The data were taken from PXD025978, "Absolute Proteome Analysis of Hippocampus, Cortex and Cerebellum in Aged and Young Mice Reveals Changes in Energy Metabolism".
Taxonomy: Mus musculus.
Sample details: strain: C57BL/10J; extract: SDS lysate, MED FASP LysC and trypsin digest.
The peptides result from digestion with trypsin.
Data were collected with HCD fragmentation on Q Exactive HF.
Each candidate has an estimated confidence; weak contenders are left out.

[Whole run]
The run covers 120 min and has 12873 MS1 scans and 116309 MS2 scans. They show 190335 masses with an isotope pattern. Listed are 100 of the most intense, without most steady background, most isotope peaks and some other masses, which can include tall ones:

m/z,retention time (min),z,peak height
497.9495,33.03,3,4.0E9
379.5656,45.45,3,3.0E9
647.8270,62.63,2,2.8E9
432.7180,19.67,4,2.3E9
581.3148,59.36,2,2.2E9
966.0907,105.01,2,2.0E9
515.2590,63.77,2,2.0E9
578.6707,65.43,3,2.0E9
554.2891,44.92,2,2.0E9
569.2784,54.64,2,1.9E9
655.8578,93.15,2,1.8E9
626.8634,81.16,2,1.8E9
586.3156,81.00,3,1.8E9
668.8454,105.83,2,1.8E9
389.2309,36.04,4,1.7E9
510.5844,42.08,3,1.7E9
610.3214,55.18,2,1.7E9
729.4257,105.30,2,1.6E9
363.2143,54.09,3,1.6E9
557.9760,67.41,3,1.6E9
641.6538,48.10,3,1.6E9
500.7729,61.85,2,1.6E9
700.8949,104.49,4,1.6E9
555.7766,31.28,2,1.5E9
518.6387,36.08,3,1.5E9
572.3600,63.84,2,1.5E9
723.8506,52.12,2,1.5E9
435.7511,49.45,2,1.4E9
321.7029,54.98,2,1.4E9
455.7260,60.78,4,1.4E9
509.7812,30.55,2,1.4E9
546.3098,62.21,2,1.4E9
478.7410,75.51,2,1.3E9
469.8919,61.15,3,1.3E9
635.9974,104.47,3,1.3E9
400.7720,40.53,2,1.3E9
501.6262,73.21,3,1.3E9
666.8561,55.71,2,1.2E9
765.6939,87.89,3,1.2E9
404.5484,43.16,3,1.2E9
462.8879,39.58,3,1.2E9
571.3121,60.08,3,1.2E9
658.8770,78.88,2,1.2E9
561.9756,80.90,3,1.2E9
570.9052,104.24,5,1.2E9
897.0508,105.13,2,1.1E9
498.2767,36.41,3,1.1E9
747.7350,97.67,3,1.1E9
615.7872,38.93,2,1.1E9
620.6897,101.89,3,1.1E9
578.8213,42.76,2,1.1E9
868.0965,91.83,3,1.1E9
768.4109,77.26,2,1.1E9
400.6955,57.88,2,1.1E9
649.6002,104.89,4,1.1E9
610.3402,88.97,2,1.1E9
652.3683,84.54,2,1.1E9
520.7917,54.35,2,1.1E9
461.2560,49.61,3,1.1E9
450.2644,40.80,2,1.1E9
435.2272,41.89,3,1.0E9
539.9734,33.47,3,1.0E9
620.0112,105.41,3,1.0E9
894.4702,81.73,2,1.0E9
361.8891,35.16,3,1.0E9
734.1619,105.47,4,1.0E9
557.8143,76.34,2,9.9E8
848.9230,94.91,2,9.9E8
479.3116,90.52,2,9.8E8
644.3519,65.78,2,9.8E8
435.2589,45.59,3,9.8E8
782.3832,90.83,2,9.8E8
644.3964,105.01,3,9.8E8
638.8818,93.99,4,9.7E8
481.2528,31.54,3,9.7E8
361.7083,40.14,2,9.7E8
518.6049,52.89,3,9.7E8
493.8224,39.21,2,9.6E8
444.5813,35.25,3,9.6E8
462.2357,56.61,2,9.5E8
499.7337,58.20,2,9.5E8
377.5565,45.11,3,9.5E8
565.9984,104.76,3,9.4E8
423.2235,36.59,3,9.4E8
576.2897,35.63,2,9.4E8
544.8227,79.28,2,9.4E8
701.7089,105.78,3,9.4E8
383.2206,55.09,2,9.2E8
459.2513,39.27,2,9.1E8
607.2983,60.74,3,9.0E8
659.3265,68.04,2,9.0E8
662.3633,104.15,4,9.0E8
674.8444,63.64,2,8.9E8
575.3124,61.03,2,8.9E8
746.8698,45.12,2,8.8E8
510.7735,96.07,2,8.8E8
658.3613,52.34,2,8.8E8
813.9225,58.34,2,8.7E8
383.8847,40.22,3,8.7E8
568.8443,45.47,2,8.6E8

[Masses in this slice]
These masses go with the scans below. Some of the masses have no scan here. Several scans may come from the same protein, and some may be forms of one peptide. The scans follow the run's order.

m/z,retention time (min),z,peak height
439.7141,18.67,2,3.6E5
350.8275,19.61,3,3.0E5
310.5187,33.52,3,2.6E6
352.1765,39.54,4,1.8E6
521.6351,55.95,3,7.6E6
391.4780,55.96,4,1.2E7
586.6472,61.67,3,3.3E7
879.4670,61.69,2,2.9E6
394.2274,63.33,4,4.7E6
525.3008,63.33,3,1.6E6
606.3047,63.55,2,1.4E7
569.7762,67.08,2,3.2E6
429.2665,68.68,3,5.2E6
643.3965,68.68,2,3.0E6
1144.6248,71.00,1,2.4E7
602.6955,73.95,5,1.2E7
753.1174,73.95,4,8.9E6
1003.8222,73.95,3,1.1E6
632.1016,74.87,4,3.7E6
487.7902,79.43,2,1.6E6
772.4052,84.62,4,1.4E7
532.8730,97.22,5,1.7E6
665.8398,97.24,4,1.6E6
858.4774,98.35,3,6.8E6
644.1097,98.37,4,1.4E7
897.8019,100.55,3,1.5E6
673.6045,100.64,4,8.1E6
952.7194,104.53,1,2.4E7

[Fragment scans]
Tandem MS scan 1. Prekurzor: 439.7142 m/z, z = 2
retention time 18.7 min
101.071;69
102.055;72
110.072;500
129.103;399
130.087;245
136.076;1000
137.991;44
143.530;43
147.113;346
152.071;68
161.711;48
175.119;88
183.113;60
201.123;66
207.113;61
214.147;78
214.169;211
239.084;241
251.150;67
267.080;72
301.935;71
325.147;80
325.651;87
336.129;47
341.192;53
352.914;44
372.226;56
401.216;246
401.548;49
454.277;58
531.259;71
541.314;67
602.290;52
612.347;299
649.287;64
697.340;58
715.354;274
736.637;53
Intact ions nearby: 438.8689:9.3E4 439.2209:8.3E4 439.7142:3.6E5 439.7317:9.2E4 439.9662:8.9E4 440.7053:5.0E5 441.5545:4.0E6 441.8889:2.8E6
Fragment annotation: 110.07 (Imm-H), 129.10 (y1-H2O), 130.09 (y1-NH3), 136.08 (Imm-Y), 147.11 (y1), 183.11 (int. SL-H2O), 201.12 (int. SL), 239.08 (a2), 267.08 (b2), 341.19 (y3), 454.28 (y4), 541.31 (y5), 612.35 (y6), 697.34 (y7-H2O), 715.35 (y7)
Candidate: YCASLGHK, probability 99%

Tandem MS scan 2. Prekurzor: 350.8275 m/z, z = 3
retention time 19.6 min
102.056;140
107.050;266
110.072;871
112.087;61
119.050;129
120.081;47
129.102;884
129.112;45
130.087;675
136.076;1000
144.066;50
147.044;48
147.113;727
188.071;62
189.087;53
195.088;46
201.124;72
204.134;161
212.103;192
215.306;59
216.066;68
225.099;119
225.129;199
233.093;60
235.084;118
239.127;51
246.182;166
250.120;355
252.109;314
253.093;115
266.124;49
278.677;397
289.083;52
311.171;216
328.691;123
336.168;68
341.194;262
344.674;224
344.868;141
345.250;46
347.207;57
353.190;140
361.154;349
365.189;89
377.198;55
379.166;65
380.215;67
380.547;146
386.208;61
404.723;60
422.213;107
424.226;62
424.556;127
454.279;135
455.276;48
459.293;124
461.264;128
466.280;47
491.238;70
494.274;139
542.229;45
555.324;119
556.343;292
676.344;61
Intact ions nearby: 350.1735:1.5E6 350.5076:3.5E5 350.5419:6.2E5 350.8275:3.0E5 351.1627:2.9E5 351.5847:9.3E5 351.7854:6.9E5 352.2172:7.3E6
Fragment annotation: 102.06 (Imm-E), 110.07 (Imm-H), 129.10 (y1-H2O), 130.09 (y1-NH3), 136.08 (Imm-Y), 147.11 (y1), 233.09 (y2-NH3), 235.08 (b2-NH3), 250.12 (y2), 252.11 (b2), 361.15 (y3-H2O), 365.19 (b3), 379.17 (y3), 422.21 (b4), 491.24 (b5-H2O), 542.23 (y4)
Candidate: NHLGSYECK, probability 99%

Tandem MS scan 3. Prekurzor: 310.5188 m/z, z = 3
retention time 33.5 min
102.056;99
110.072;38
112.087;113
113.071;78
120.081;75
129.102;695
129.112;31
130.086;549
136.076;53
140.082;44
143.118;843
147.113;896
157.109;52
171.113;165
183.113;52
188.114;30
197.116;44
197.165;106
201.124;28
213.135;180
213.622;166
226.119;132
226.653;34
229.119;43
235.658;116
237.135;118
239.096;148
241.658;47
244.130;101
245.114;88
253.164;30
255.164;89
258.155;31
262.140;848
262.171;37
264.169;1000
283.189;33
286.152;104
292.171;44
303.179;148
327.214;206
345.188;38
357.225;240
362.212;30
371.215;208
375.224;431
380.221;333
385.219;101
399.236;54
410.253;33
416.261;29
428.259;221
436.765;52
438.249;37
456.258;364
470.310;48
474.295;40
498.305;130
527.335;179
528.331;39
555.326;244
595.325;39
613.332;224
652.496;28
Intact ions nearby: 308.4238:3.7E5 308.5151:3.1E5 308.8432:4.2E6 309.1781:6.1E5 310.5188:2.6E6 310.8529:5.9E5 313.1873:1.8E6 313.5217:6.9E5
Fragment annotation: 102.06 (Imm-E), 112.09 (Imm-R-NH3), 129.10 (y1-H2O), 129.11 (Imm-R), 130.09 (y1-NH3), 143.12 (a2), 147.11 (y1), 171.11 (b2), 188.11 (y3 2+), 201.12 (int. EV-CO), 229.12 (int. EV), 244.13 (y2-H2O), 245.11 (y2-NH3), 258.16 (int. RE-CO), 262.14 (y2), 286.15 (int. RE), 327.21 (b3), 371.22 (y6-H2O 2+), 375.22 (y3), 380.22 (y6 2+), 385.22 (int. REV), 399.24 (int. LRE), 428.26 (a4), 436.77 (y7 2+), 438.25 (b4-H2O), 456.26 (b4), 474.30 (y4), 498.31 (int. LREV), 555.33 (b5)
Candidate: GLREVIDK, probability 99%

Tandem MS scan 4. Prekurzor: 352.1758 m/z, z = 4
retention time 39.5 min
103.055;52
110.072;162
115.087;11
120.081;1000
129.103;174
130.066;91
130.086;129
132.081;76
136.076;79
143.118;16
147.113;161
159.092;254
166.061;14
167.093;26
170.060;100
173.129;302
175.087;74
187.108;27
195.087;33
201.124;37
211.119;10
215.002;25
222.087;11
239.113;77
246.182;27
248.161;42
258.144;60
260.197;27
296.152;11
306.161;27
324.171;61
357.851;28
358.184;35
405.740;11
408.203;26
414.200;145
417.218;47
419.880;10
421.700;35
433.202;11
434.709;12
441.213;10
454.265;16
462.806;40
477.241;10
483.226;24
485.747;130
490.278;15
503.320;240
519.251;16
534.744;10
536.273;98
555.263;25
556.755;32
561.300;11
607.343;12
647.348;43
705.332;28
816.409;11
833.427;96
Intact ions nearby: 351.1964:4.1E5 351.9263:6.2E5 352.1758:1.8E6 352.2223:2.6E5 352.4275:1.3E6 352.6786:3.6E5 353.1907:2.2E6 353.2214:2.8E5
Fragment annotation: 110.07 (Imm-H), 120.08 (Imm-F), 129.10 (y1-H2O), 130.09 (y1-NH3), 147.11 (y1), 159.09 (Imm-W), 211.12 (int. TH-CO), 239.11 (int. TH), 248.16 (y2), 306.16 (a2), 357.85 (y8 3+), 358.18 (y8 3+ M+1), 417.22 (y6 2+), 419.88 (y9 3+), 485.75 (y7 2+), 536.27 (y8 2+), 647.35 (y5), 816.41 (y6-NH3), 833.43 (y6)
Candidate: FWTHWNRETK at M+1, probability 99%

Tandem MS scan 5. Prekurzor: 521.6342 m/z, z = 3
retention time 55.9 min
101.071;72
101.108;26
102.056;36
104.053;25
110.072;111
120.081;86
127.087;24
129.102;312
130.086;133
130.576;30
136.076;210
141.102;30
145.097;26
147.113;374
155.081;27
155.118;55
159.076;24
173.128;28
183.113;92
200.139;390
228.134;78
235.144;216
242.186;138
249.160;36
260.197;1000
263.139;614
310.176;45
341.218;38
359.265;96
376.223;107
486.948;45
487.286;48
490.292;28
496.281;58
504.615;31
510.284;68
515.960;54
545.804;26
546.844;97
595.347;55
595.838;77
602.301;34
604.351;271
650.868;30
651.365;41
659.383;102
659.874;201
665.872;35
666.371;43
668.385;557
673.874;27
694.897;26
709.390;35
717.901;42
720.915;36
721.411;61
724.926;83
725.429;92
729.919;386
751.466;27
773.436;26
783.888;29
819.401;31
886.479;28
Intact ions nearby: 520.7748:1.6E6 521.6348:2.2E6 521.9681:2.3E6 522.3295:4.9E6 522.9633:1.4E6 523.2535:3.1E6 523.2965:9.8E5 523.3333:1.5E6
Fragment annotation: 101.07 (Imm-Q), 101.11 (Imm-K), 110.07 (Imm-H), 129.10 (y1-H2O), 130.09 (y1-NH3), 147.11 (y1), 200.14 (a2), 228.13 (b2), 515.96 (p-NH3 3+), 546.84 (y9 2+), 595.35 (y10-H2O 2+), 595.84 (y10-NH3 2+), 604.35 (y10 2+), 659.38 (y11-H2O 2+), 659.87 (y11-NH3 2+), 668.39 (y11 2+), 724.93 (y12 2+), 725.43 (y12 2+ M+1)
Candidate: NLQDLVRGIRNHK, probability 99%

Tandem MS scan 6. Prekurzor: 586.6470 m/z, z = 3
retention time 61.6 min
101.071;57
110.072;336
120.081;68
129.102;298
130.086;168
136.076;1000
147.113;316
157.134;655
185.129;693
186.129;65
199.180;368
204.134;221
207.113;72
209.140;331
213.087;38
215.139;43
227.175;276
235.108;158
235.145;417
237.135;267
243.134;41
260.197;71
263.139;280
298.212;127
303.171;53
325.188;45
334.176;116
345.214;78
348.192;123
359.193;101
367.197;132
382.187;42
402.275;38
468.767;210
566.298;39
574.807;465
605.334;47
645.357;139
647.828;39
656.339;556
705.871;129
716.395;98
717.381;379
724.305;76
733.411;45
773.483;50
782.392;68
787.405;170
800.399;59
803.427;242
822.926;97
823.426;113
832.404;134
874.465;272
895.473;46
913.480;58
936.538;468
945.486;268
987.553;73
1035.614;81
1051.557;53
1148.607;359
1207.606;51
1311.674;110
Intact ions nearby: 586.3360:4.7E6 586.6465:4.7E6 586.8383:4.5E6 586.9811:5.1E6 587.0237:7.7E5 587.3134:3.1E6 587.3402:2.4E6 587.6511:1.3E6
Fragment annotation: 101.07 (Imm-Q), 129.10 (y1-H2O), 130.09 (y1-NH3), 136.08 (Imm-Y), 147.11 (y1), 157.13 (a2), 185.13 (b2), 204.13 (y2), 207.11 (int. AY-CO), 213.09 (int. PD), 235.11 (int. AY), 235.15 (int. YV-CO), 263.14 (int. YV), 334.18 (int. AYV), 348.19 (b3), 367.20 (y3), 468.77 (y8 2+), 566.30 (y10-NH3 2+), 574.81 (y10 2+), 647.83 (y11-NH3 2+), 656.34 (y11 2+), 705.87 (y12 2+), 787.41 (y13 2+), 822.93 (y14 2+), 823.43 (y14 2+ M+1), 1051.56 (y9), 1148.61 (y10), 1207.61 (b10), 1311.67 (y11)
Candidate: IAYVYPDQRTALYGK, probability 99%
Probable co-eluting peptide: LLLDPSSTPTK (2+, m/z 586.33): 227.18 (b2), 345.21 (y3), 717.38 (y7), 832.40 (y8), 945.49 (y9)

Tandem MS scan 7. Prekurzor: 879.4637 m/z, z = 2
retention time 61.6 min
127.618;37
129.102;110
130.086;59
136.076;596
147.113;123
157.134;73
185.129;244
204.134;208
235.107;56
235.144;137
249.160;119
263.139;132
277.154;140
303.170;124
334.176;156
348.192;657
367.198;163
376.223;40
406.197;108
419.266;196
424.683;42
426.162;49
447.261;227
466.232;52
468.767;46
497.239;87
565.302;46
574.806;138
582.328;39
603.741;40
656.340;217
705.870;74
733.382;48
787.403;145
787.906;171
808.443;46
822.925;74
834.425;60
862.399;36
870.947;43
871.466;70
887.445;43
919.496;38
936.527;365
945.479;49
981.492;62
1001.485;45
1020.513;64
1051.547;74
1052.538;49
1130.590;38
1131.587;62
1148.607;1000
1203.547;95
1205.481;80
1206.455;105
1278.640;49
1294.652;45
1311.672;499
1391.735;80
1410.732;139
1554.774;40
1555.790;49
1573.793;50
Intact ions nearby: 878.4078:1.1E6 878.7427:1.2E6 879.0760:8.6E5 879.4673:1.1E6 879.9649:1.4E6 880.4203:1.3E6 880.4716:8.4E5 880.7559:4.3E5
Same neutral mass as scan 6, in a different charge state and at about the same time. The peaks in common include scan 6's y9, y10, y10 2+, y11, y11 2+, y12 2+, y13 2+ and y14 2+.
Fragment annotation: 129.10 (y1-H2O), 130.09 (y1-NH3), 136.08 (Imm-Y), 147.11 (y1), 157.13 (a2), 185.13 (b2), 204.13 (y2), 235.11 (int. AY), 235.14 (int. YV-CO), 249.16 (int. LY-CO), 263.14 (int. YV), 277.15 (int. LY), 334.18 (int. AYV), 348.19 (b3), 367.20 (y3), 419.27 (a4), 447.26 (b4), 468.77 (y8 2+), 497.24 (int. AYVY), 574.81 (y10 2+), 656.34 (y11 2+), 705.87 (y12 2+), 787.40 (y13 2+), 787.91 (y13 2+ M+1), 822.93 (y14 2+), 870.95 (p-NH3 2+), 919.50 (y8-NH3), 936.53 (y8), 1051.55 (y9), 1130.59 (y10-H2O), 1131.59 (y10-NH3), 1148.61 (y10), 1278.64 (b11), 1294.65 (y11-NH3), 1311.67 (y11), 1391.74 (b12), 1410.73 (y12), 1555.79 (y13-H2O), 1573.79 (y13)
Candidate: IAYVYPDQRTALYGK, probability 99%

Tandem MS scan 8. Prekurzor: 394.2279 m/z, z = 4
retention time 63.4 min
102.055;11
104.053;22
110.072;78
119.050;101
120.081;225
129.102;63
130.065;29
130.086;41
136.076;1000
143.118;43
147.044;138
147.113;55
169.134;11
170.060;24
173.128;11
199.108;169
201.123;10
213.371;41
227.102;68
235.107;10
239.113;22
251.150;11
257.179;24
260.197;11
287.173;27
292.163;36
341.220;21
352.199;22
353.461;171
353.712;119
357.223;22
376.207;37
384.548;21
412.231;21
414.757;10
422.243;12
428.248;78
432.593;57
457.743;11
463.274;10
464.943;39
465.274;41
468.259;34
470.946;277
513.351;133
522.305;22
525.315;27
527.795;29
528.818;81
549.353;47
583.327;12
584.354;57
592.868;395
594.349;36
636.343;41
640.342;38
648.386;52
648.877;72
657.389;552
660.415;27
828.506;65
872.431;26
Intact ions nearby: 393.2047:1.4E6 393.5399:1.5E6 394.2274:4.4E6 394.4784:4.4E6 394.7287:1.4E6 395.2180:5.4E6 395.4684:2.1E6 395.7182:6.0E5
Fragment annotation: 102.06 (Imm-E), 120.08 (Imm-F), 129.10 (y1-H2O), 130.09 (y1-NH3), 136.08 (Imm-Y), 147.11 (y1), 173.13 (int. SL-CO), 199.11 (int. PE-CO), 201.12 (int. SL), 227.10 (int. PE), 257.18 (y4 2+), 260.20 (y2), 353.46 (y12 4+), 353.71 (y12 4+ M+1), 357.22 (int. SLR), 414.76 (y7 2+), 457.74 (b8 2+), 470.95 (y12 3+), 513.35 (y4), 549.35 (y9 2+), 584.35 (y10-NH3 2+), 592.87 (y10 2+), 648.39 (y11-H2O 2+), 648.88 (y11-NH3 2+), 657.39 (y11 2+), 660.42 (y5), 828.51 (y7)
Candidate: YPESLRPAFPRLK, probability 99%
Probable co-eluting peptide: AGLTHIITMDLHQK (4+, m/z 395.22): 412.23 (y3), 525.32 (y4), 640.34 (y5), 872.43 (y7)

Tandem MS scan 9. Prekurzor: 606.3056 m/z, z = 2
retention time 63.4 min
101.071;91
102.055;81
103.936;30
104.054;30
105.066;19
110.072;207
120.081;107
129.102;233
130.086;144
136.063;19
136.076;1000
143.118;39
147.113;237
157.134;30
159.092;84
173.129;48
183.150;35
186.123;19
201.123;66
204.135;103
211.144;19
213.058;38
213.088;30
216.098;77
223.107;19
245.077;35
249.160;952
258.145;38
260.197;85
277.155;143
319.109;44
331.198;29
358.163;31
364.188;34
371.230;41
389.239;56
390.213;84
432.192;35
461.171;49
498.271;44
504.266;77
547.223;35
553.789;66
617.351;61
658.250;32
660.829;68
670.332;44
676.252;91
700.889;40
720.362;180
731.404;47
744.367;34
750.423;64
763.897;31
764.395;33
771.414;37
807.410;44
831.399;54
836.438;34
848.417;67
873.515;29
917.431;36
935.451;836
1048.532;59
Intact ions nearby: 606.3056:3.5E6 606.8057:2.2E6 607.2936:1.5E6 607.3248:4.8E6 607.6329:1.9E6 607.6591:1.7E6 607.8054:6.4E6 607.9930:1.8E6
Fragment annotation: 101.07 (Imm-Q), 102.06 (Imm-E), 129.10 (y1-H2O), 130.09 (y1-NH3), 136.08 (Imm-Y), 147.11 (y1), 173.13 (int. IS-CO), 201.12 (int. IS), 216.10 (int. SQ), 245.08 (int. DE), 249.16 (a2), 260.20 (y2), 277.16 (b2), 319.11 (int. SQC), 358.16 (int. IDE), 364.19 (b3), 371.23 (y3-H2O), 389.24 (y3), 432.19 (int. ISQC), 461.17 (int. CIDE), 504.27 (y4), 617.35 (y5), 720.36 (y6), 831.40 (y7-NH3), 848.42 (y7), 935.45 (y8), 1048.53 (y9)
Candidate: YISQCIDEIK, probability 99%

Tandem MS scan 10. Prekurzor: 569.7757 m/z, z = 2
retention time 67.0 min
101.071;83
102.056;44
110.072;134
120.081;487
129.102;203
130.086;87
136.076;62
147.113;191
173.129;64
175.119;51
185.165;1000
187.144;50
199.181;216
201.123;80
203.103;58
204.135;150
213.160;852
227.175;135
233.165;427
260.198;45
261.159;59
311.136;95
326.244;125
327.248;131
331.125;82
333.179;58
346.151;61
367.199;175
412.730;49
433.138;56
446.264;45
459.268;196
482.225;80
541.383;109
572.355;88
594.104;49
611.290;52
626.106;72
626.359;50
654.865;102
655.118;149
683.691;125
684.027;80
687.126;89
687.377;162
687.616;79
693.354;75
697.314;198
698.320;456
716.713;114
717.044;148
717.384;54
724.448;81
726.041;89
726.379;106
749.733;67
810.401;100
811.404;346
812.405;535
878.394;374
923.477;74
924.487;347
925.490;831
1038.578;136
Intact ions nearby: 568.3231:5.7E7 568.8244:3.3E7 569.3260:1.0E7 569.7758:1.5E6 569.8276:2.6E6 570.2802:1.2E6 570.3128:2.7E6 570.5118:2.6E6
Fragment annotation: 102.06 (Imm-E), 120.08 (Imm-F), 129.10 (y1-H2O), 130.09 (y1-NH3), 147.11 (y1), 204.14 (y2), 233.17 (a2), 261.16 (b2), 333.18 (y3), 446.26 (y4), 878.39 (y8)
Candidate: FIDGEMLEGK, probability 99%
Probable co-eluting peptide: VLLLSQDYGK (2+, m/z 568.32): 213.16 (b2), 326.24 (b3), 367.20 (y3), 482.23 (y4), 697.31 (y6), 810.40 (y7)

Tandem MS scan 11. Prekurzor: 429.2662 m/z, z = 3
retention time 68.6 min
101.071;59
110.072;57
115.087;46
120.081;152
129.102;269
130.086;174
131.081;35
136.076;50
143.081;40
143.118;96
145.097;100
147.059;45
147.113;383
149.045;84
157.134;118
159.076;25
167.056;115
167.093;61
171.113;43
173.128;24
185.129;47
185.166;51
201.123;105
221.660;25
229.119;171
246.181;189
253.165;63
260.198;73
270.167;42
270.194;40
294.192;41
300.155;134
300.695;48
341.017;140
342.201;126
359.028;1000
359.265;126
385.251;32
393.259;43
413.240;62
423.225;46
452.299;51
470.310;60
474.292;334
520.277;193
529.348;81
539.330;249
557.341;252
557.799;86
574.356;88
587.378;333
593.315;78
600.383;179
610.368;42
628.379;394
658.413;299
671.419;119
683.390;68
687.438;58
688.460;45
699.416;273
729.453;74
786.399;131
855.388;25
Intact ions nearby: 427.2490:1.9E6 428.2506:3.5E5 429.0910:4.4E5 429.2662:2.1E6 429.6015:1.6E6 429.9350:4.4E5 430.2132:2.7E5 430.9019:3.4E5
Fragment annotation: 115.09 (int. AA-CO), 129.10 (y1-H2O), 130.09 (y1-NH3), 131.08 (int. SA-CO), 143.08 (int. AA), 147.11 (y1), 157.13 (int. AL-CO), 159.08 (int. SA), 173.13 (int. VT-CO), 185.13 (int. AL), 201.12 (int. VT), 229.12 (int. LD), 246.18 (y2), 253.17 (b2-NH3), 270.17 (b5-H2O 2+), 270.19 (b2), 294.19 (y5 2+), 300.16 (int. ALD), 342.20 (int. LDL), 359.27 (y3), 413.24 (int. ALDL), 452.30 (b4-H2O), 470.31 (b4), 474.29 (y4), 529.35 (a5), 539.33 (b5-H2O), 557.34 (b5), 587.38 (y5), 600.38 (a6), 610.37 (b6-H2O), 628.38 (b6), 658.41 (y6), 671.42 (a7), 699.42 (b7), 729.45 (y7)
Candidate: IRVTSAALDLVK, probability 99%

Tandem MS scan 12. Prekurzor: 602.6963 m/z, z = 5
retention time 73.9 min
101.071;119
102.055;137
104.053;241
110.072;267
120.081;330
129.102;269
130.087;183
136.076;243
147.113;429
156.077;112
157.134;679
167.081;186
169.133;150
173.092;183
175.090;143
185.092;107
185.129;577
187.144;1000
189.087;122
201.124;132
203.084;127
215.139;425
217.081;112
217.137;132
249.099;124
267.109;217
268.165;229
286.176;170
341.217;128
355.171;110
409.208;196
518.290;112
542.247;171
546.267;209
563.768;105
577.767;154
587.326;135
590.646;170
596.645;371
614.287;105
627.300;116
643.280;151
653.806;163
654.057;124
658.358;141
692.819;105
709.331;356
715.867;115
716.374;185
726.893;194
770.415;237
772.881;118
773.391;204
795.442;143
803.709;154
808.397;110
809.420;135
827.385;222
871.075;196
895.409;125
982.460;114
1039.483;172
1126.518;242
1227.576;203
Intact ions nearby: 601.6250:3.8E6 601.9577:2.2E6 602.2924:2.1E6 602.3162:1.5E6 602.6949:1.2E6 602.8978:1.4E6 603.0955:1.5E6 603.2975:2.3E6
Fragment annotation: 102.06 (Imm-E), 104.05 (Imm-M), 110.07 (Imm-H), 120.08 (Imm-F), 129.10 (y1-H2O), 130.09 (y1-NH3), 136.08 (Imm-Y), 147.11 (y1), 157.13 (a2), 173.09 (int. AT), 175.09 (int. MA-CO), 185.13 (b2), 187.14 (int. TL-CO), 189.09 (int. TS), 201.12 (int. VT), 203.08 (int. MA), 215.14 (int. TL), 268.17 (b3-H2O), 286.18 (b3), 355.17 (y5 2+), 409.21 (y3), 546.27 (y4), 563.77 (y10 2+), 614.29 (y11 2+), 709.33 (y5), 803.71 (y21 3+), 808.40 (y6), 827.39 (y22 3+), 871.08 (y23 3+), 982.46 (y8), 1039.48 (y9), 1126.52 (y10), 1227.58 (y11)
Candidate: LATLMATEEGRPHFEVTSGSSVYHFDK, probability 99%

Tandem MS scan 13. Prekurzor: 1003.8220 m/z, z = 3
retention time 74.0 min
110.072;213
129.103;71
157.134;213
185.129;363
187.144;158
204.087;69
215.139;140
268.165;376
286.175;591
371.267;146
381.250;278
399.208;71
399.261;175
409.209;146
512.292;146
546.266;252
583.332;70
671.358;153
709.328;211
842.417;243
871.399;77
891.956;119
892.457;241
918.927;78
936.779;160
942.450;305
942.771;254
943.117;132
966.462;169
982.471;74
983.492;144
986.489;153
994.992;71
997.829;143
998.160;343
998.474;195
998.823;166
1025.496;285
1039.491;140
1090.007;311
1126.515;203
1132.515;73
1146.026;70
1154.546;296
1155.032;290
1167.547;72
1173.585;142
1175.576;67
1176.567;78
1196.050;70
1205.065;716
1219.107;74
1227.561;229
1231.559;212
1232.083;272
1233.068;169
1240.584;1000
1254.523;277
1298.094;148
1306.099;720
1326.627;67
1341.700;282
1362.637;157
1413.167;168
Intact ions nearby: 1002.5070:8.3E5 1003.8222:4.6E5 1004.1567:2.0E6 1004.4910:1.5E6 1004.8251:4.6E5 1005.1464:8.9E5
The same neutral mass as scan 12, in a different charge state and at about the same time. Shared peaks include that scan's b3, y3, y4, y5, y8, y9, y10 and y11.
Fragment annotation: 110.07 (Imm-H), 129.10 (y1-H2O), 157.13 (a2), 185.13 (b2), 187.14 (int. TL-CO), 215.14 (int. TL), 268.17 (b3-H2O), 286.18 (b3), 371.27 (a4), 381.25 (b4-H2O), 399.26 (b4), 409.21 (y3), 512.29 (b5-H2O), 546.27 (y4), 583.33 (b6-H2O), 709.33 (y5), 842.42 (b15 2+), 891.96 (b16 2+), 892.46 (b16 2+ M+1), 918.93 (y16 2+), 942.45 (b9-H2O), 982.47 (y8), 997.83 (p-H2O 3+), 998.16 (p-NH3 3+), 1025.50 (y18 2+), 1039.49 (y9), 1090.01 (y19 2+), 1126.52 (y10), 1146.03 (y20-NH3 2+), 1154.55 (y20 2+), 1173.59 (b11), 1196.05 (y21-H2O 2+), 1205.07 (y21 2+), 1227.56 (y11), 1231.56 (y22-H2O 2+), 1232.08 (y22-NH3 2+), 1240.58 (y22 2+), 1306.10 (y23 2+), 1326.63 (y12), 1362.64 (y24 2+), 1413.17 (y25 2+)
Candidate: LATLMATEEGRPHFEVTSGSSVYHFDK, probability 99%

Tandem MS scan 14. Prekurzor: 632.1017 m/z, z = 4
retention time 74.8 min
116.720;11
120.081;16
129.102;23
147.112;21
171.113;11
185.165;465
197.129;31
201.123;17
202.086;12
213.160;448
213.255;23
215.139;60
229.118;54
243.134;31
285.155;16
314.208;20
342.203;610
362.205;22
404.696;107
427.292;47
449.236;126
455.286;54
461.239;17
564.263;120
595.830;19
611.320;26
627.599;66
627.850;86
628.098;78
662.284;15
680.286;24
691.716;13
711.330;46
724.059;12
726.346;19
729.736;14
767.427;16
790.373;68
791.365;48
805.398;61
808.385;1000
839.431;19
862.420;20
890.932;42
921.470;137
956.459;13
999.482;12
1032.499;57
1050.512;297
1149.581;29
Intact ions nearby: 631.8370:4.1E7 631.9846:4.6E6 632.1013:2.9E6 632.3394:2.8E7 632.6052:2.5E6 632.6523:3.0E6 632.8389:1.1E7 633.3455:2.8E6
Fragment annotation: none made
Candidate: unassigned

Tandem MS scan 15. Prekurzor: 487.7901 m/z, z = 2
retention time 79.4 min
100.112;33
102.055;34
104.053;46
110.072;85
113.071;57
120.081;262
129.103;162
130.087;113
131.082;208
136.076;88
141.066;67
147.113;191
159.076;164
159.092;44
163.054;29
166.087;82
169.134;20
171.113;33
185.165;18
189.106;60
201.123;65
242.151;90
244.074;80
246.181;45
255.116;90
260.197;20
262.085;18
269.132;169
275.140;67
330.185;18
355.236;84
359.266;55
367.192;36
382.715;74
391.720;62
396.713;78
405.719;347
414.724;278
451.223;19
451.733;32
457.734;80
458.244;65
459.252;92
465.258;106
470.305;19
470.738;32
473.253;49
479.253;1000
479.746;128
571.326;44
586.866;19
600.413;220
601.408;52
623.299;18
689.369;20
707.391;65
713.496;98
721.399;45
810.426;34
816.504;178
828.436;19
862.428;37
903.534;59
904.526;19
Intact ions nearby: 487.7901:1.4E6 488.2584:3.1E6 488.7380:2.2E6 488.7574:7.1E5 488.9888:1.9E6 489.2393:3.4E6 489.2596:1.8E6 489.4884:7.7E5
Fragment annotation: 129.10 (y1-H2O), 130.09 (y1-NH3), 131.08 (a2), 141.07 (b2-H2O), 147.11 (y1), 159.08 (b2), 244.07 (b3-H2O), 246.18 (y2), 262.09 (b3), 330.19 (int. CIL), 355.24 (int. ILQ), 359.27 (y3), 458.24 (int. CILQ), 600.41 (y5), 713.50 (y6), 816.50 (y7), 903.53 (y8)
Candidate: ASCILQLVK, probability 99%

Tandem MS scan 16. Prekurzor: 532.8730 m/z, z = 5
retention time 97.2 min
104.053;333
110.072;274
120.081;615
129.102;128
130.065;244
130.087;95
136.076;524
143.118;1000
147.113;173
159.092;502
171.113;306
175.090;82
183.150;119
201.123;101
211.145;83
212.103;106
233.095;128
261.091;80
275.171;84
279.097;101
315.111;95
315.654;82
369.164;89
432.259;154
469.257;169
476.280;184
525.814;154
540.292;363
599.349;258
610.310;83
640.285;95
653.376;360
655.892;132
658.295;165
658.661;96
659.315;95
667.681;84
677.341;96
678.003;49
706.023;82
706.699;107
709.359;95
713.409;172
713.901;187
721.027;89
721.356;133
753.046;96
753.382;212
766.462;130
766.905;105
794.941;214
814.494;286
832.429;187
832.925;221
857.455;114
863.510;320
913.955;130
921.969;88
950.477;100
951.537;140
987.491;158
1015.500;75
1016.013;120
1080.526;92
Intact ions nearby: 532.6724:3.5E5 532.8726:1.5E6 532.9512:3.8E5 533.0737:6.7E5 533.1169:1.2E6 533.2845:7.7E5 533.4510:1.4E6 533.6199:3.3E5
Fragment annotation: 110.07 (Imm-H), 120.08 (Imm-F), 129.10 (y1-H2O), 130.09 (y1-NH3), 136.08 (Imm-Y), 147.11 (y1), 315.11 (int. PNC), 476.28 (y8 2+), 525.81 (y9 2+), 599.35 (y10 2+), 640.29 (b6-H2O), 655.89 (y11 2+), 658.30 (b6), 713.41 (y12 2+), 794.94 (y13 2+), 814.49 (y7)
Candidate: ANHSFTPNCVYDLFVHPRFGPIK at M+1, probability 90%

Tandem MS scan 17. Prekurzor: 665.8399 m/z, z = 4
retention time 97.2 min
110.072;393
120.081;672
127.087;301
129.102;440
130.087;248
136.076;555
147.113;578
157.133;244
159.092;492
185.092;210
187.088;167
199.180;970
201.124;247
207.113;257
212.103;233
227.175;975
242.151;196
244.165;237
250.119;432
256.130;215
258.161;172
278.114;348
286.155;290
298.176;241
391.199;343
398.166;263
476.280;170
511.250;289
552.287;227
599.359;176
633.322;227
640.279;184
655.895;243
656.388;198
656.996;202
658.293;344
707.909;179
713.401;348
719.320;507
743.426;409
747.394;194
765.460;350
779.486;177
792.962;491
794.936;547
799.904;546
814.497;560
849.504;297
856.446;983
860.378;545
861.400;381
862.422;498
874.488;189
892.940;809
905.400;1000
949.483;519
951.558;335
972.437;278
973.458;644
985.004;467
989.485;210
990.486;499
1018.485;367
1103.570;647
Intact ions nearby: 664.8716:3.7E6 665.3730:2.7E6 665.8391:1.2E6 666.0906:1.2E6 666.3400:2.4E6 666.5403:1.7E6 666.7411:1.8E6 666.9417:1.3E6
Fragment annotation: 110.07 (Imm-H), 120.08 (Imm-F), 129.10 (y1-H2O), 130.09 (y1-NH3), 136.08 (Imm-Y), 147.11 (y1), 476.28 (y8 2+), 599.36 (y10 2+), 640.28 (b6-H2O), 655.90 (y11 2+), 658.29 (b6), 713.40 (y12 2+), 794.94 (y13 2+), 814.50 (y7), 951.56 (y8)
Candidate: ANHSFTPNCVYDLFVHPRFGPIK at M+1, probability 90%

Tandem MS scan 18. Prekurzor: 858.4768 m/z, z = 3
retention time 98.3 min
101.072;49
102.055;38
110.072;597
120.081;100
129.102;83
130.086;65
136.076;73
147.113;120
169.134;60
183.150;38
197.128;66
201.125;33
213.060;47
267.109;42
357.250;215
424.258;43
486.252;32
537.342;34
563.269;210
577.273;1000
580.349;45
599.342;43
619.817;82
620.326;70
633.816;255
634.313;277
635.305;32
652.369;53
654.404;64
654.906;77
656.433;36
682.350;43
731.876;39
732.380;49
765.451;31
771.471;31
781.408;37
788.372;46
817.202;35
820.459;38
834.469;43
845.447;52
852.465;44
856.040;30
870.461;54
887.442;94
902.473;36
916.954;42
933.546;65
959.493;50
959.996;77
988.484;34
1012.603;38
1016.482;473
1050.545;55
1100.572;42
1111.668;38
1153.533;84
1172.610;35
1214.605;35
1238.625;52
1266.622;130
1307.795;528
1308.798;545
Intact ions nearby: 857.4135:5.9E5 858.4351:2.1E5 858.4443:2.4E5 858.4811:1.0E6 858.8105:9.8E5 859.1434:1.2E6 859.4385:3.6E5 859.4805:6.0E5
Fragment annotation: 101.07 (Imm-Q), 102.06 (Imm-E), 110.07 (Imm-H), 129.10 (y1-H2O), 130.09 (y1-NH3), 136.08 (Imm-Y), 147.11 (y1), 169.13 (int. PV-CO), 197.13 (int. PV), 201.13 (int. LS), 267.11 (int. EH), 357.25 (y3), 424.26 (int. PVVQ), 537.34 (int. PVVQI), 577.27 (b10 2+), 633.82 (b11 2+), 634.31 (b11 2+ M+1), 652.37 (int. PVVQID), 654.40 (y12 2+), 654.91 (y12 2+ M+1), 656.43 (y6), 682.35 (b12 2+), 731.88 (b13 2+), 732.38 (b13 2+ M+1), 771.47 (y7), 781.41 (b14 2+), 788.37 (b7), 845.45 (b15 2+), 852.47 (p-H2O 3+), 887.44 (b8), 959.49 (b17 2+), 960.00 (b17 2+ M+1), 988.48 (a9), 1012.60 (y9), 1016.48 (b9), 1050.55 (b19-H2O 2+), 1100.57 (b20-NH3 2+), 1111.67 (y10), 1153.53 (b10), 1238.63 (a11), 1266.62 (b11), 1307.80 (y12), 1308.80 (y12 M+1)
Candidate: RYQDAPGVEHIPVVQIDLSVPLK, probability 99%

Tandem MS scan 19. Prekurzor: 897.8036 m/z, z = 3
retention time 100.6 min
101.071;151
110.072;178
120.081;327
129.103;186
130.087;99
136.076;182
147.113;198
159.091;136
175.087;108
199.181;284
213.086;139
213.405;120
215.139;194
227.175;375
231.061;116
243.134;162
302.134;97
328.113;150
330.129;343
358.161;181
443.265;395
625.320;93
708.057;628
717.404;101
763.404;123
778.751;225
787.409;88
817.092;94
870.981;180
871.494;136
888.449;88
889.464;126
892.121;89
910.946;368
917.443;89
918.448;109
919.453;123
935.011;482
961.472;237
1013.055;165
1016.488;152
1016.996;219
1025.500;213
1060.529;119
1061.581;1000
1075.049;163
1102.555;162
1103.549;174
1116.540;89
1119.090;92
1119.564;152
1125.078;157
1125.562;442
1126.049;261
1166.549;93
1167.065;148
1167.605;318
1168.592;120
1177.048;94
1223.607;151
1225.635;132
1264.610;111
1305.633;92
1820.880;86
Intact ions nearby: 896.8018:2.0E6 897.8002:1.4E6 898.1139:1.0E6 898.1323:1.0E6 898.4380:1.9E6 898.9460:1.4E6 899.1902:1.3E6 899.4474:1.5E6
Fragment annotation: 101.07 (Imm-Q), 129.10 (y1-H2O), 130.09 (y1-NH3), 147.11 (y1), 215.14 (a2), 243.13 (b2), 328.11 (int. DPD), 358.16 (b3), 778.75 (y22 3+), 817.09 (y23 3+), 870.98 (y16 2+), 892.12 (p-NH3 3+), 935.01 (y17 2+), 1013.06 (y19 2+), 1061.58 (y20 2+), 1119.09 (y21 2+), 1167.61 (b22 2+)
Candidate: LEDPDPGVQSAAVNVICELARRNPK, probability 90%

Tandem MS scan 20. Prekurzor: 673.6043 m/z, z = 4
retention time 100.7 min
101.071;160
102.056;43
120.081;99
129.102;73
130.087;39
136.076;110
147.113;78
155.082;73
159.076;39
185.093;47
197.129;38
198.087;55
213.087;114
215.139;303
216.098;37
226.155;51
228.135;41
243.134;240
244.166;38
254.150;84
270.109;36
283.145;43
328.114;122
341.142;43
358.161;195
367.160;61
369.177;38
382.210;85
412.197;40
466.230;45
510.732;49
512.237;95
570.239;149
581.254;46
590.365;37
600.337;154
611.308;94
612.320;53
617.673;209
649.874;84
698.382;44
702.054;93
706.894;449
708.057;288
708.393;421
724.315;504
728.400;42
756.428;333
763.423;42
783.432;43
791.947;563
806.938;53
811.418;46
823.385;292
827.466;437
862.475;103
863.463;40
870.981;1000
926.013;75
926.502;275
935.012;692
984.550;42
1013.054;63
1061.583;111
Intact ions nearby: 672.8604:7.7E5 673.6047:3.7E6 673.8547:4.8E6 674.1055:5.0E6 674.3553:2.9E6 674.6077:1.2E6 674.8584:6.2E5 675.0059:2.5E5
The same neutral mass as scan 19, at another charge and at about the same time. The peaks in common include scan 19's b2, b3, y1, y16 2+, y17 2+, y19 2+ and y20 2+.
Fragment annotation: 101.07 (Imm-Q), 102.06 (Imm-E), 129.10 (y1-H2O), 130.09 (y1-NH3), 147.11 (y1), 155.08 (int. PG), 159.08 (int. SA), 185.09 (int. DP-CO), 198.09 (int. QS-H2O), 213.09 (int. DP), 215.14 (a2), 216.10 (int. QS), 226.16 (y2-H2O), 228.14 (int. VQ), 243.13 (b2), 244.17 (y2), 254.15 (int. PGV), 270.11 (int. DPG), 328.11 (int. DPD), 358.16 (b3), 367.16 (int. PDPG), 369.18 (int. DPGV), 382.21 (int. PGVQ), 466.23 (int. PDPGV), 570.24 (b5), 600.34 (y10 2+), 649.87 (y11 2+), 698.38 (y12-NH3 2+), 706.89 (y12 2+), 708.06 (y20 3+), 708.39 (y20 3+ M+1), 724.32 (b7), 756.43 (y13 2+), 783.43 (y14-NH3 2+), 791.95 (y14 2+), 823.39 (b8), 827.47 (y15 2+), 862.48 (y16-NH3 2+), 870.98 (y16 2+), 926.01 (y17-H2O 2+), 926.50 (y17-NH3 2+), 935.01 (y17 2+), 984.55 (y18 2+), 1013.05 (y19 2+), 1061.58 (y20 2+)
Candidate: LEDPDPGVQSAAVNVICELARRNPK, probability 99%

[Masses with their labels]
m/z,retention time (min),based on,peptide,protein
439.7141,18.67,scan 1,YCASLGHK,Setd7
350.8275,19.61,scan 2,NHLGSYECK,Sf3a2
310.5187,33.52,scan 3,GLREVIDK,Pltp
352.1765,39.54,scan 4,FWTHWNRETK at M+1,Sf3a2
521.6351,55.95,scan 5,NLQDLVRGIRNHK,Ap3d1
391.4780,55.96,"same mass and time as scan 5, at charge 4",NLQDLVRGIRNHK,Ap3d1
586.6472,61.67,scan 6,IAYVYPDQRTALYGK,Setd7
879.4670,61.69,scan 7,IAYVYPDQRTALYGK,Setd7
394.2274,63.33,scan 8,YPESLRPAFPRLK,Ap3d1
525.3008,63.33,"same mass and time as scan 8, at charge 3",YPESLRPAFPRLK,Ap3d1
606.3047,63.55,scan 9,YISQCIDEIK,Ap3d1
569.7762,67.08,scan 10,FIDGEMLEGK,Setd7
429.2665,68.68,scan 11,IRVTSAALDLVK,Pltp
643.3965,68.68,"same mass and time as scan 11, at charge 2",IRVTSAALDLVK,Pltp
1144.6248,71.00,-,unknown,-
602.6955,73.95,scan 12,LATLMATEEGRPHFEVTSGSSVYHFDK,Setd7
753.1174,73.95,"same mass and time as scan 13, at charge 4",LATLMATEEGRPHFEVTSGSSVYHFDK,Setd7
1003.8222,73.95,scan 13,LATLMATEEGRPHFEVTSGSSVYHFDK,Setd7
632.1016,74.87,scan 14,unknown,-
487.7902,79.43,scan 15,ASCILQLVK,Ap3d1
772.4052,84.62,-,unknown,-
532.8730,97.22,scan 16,ANHSFTPNCVYDLFVHPRFGPIK at M+1,Setd7
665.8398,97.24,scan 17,ANHSFTPNCVYDLFVHPRFGPIK at M+1,Setd7
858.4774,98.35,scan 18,RYQDAPGVEHIPVVQIDLSVPLK,Ap3d1
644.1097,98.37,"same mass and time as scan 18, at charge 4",RYQDAPGVEHIPVVQIDLSVPLK,Ap3d1
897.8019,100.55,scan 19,LEDPDPGVQSAAVNVICELARRNPK,Ap3d1
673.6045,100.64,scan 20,LEDPDPGVQSAAVNVICELARRNPK,Ap3d1
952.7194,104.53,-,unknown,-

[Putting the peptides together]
- Scans 1, 6, 7, 10, 12, 13, 16 and 17: 5 peptides of Histone-lysine N-methyltransferase SETD7 (Setd7, Q8VHL1). These scans cover residues 144-195 and 287-317 of its 366 residues.
- Scans 2 and 4: 2 peptides of Splicing factor 3A subunit 2 (Sf3a2, G3UVU2). These scans cover residues 49-57 and 195-204 of its 485 residues.
- Scans 3 and 11: 2 peptides of Phospholipid transfer protein (Pltp, P55065). These scans cover residues 24-35 and 467-474 of its 493 residues.
- Scans 5, 8, 9, 15, 18, 19 and 20: 6 peptides of AP-3 complex subunit delta-1 (Ap3d1, O54774). These scans cover residues 17-29, 35-44, 177-189, 192-216, 572-580 and 692-714 of its 1199 residues.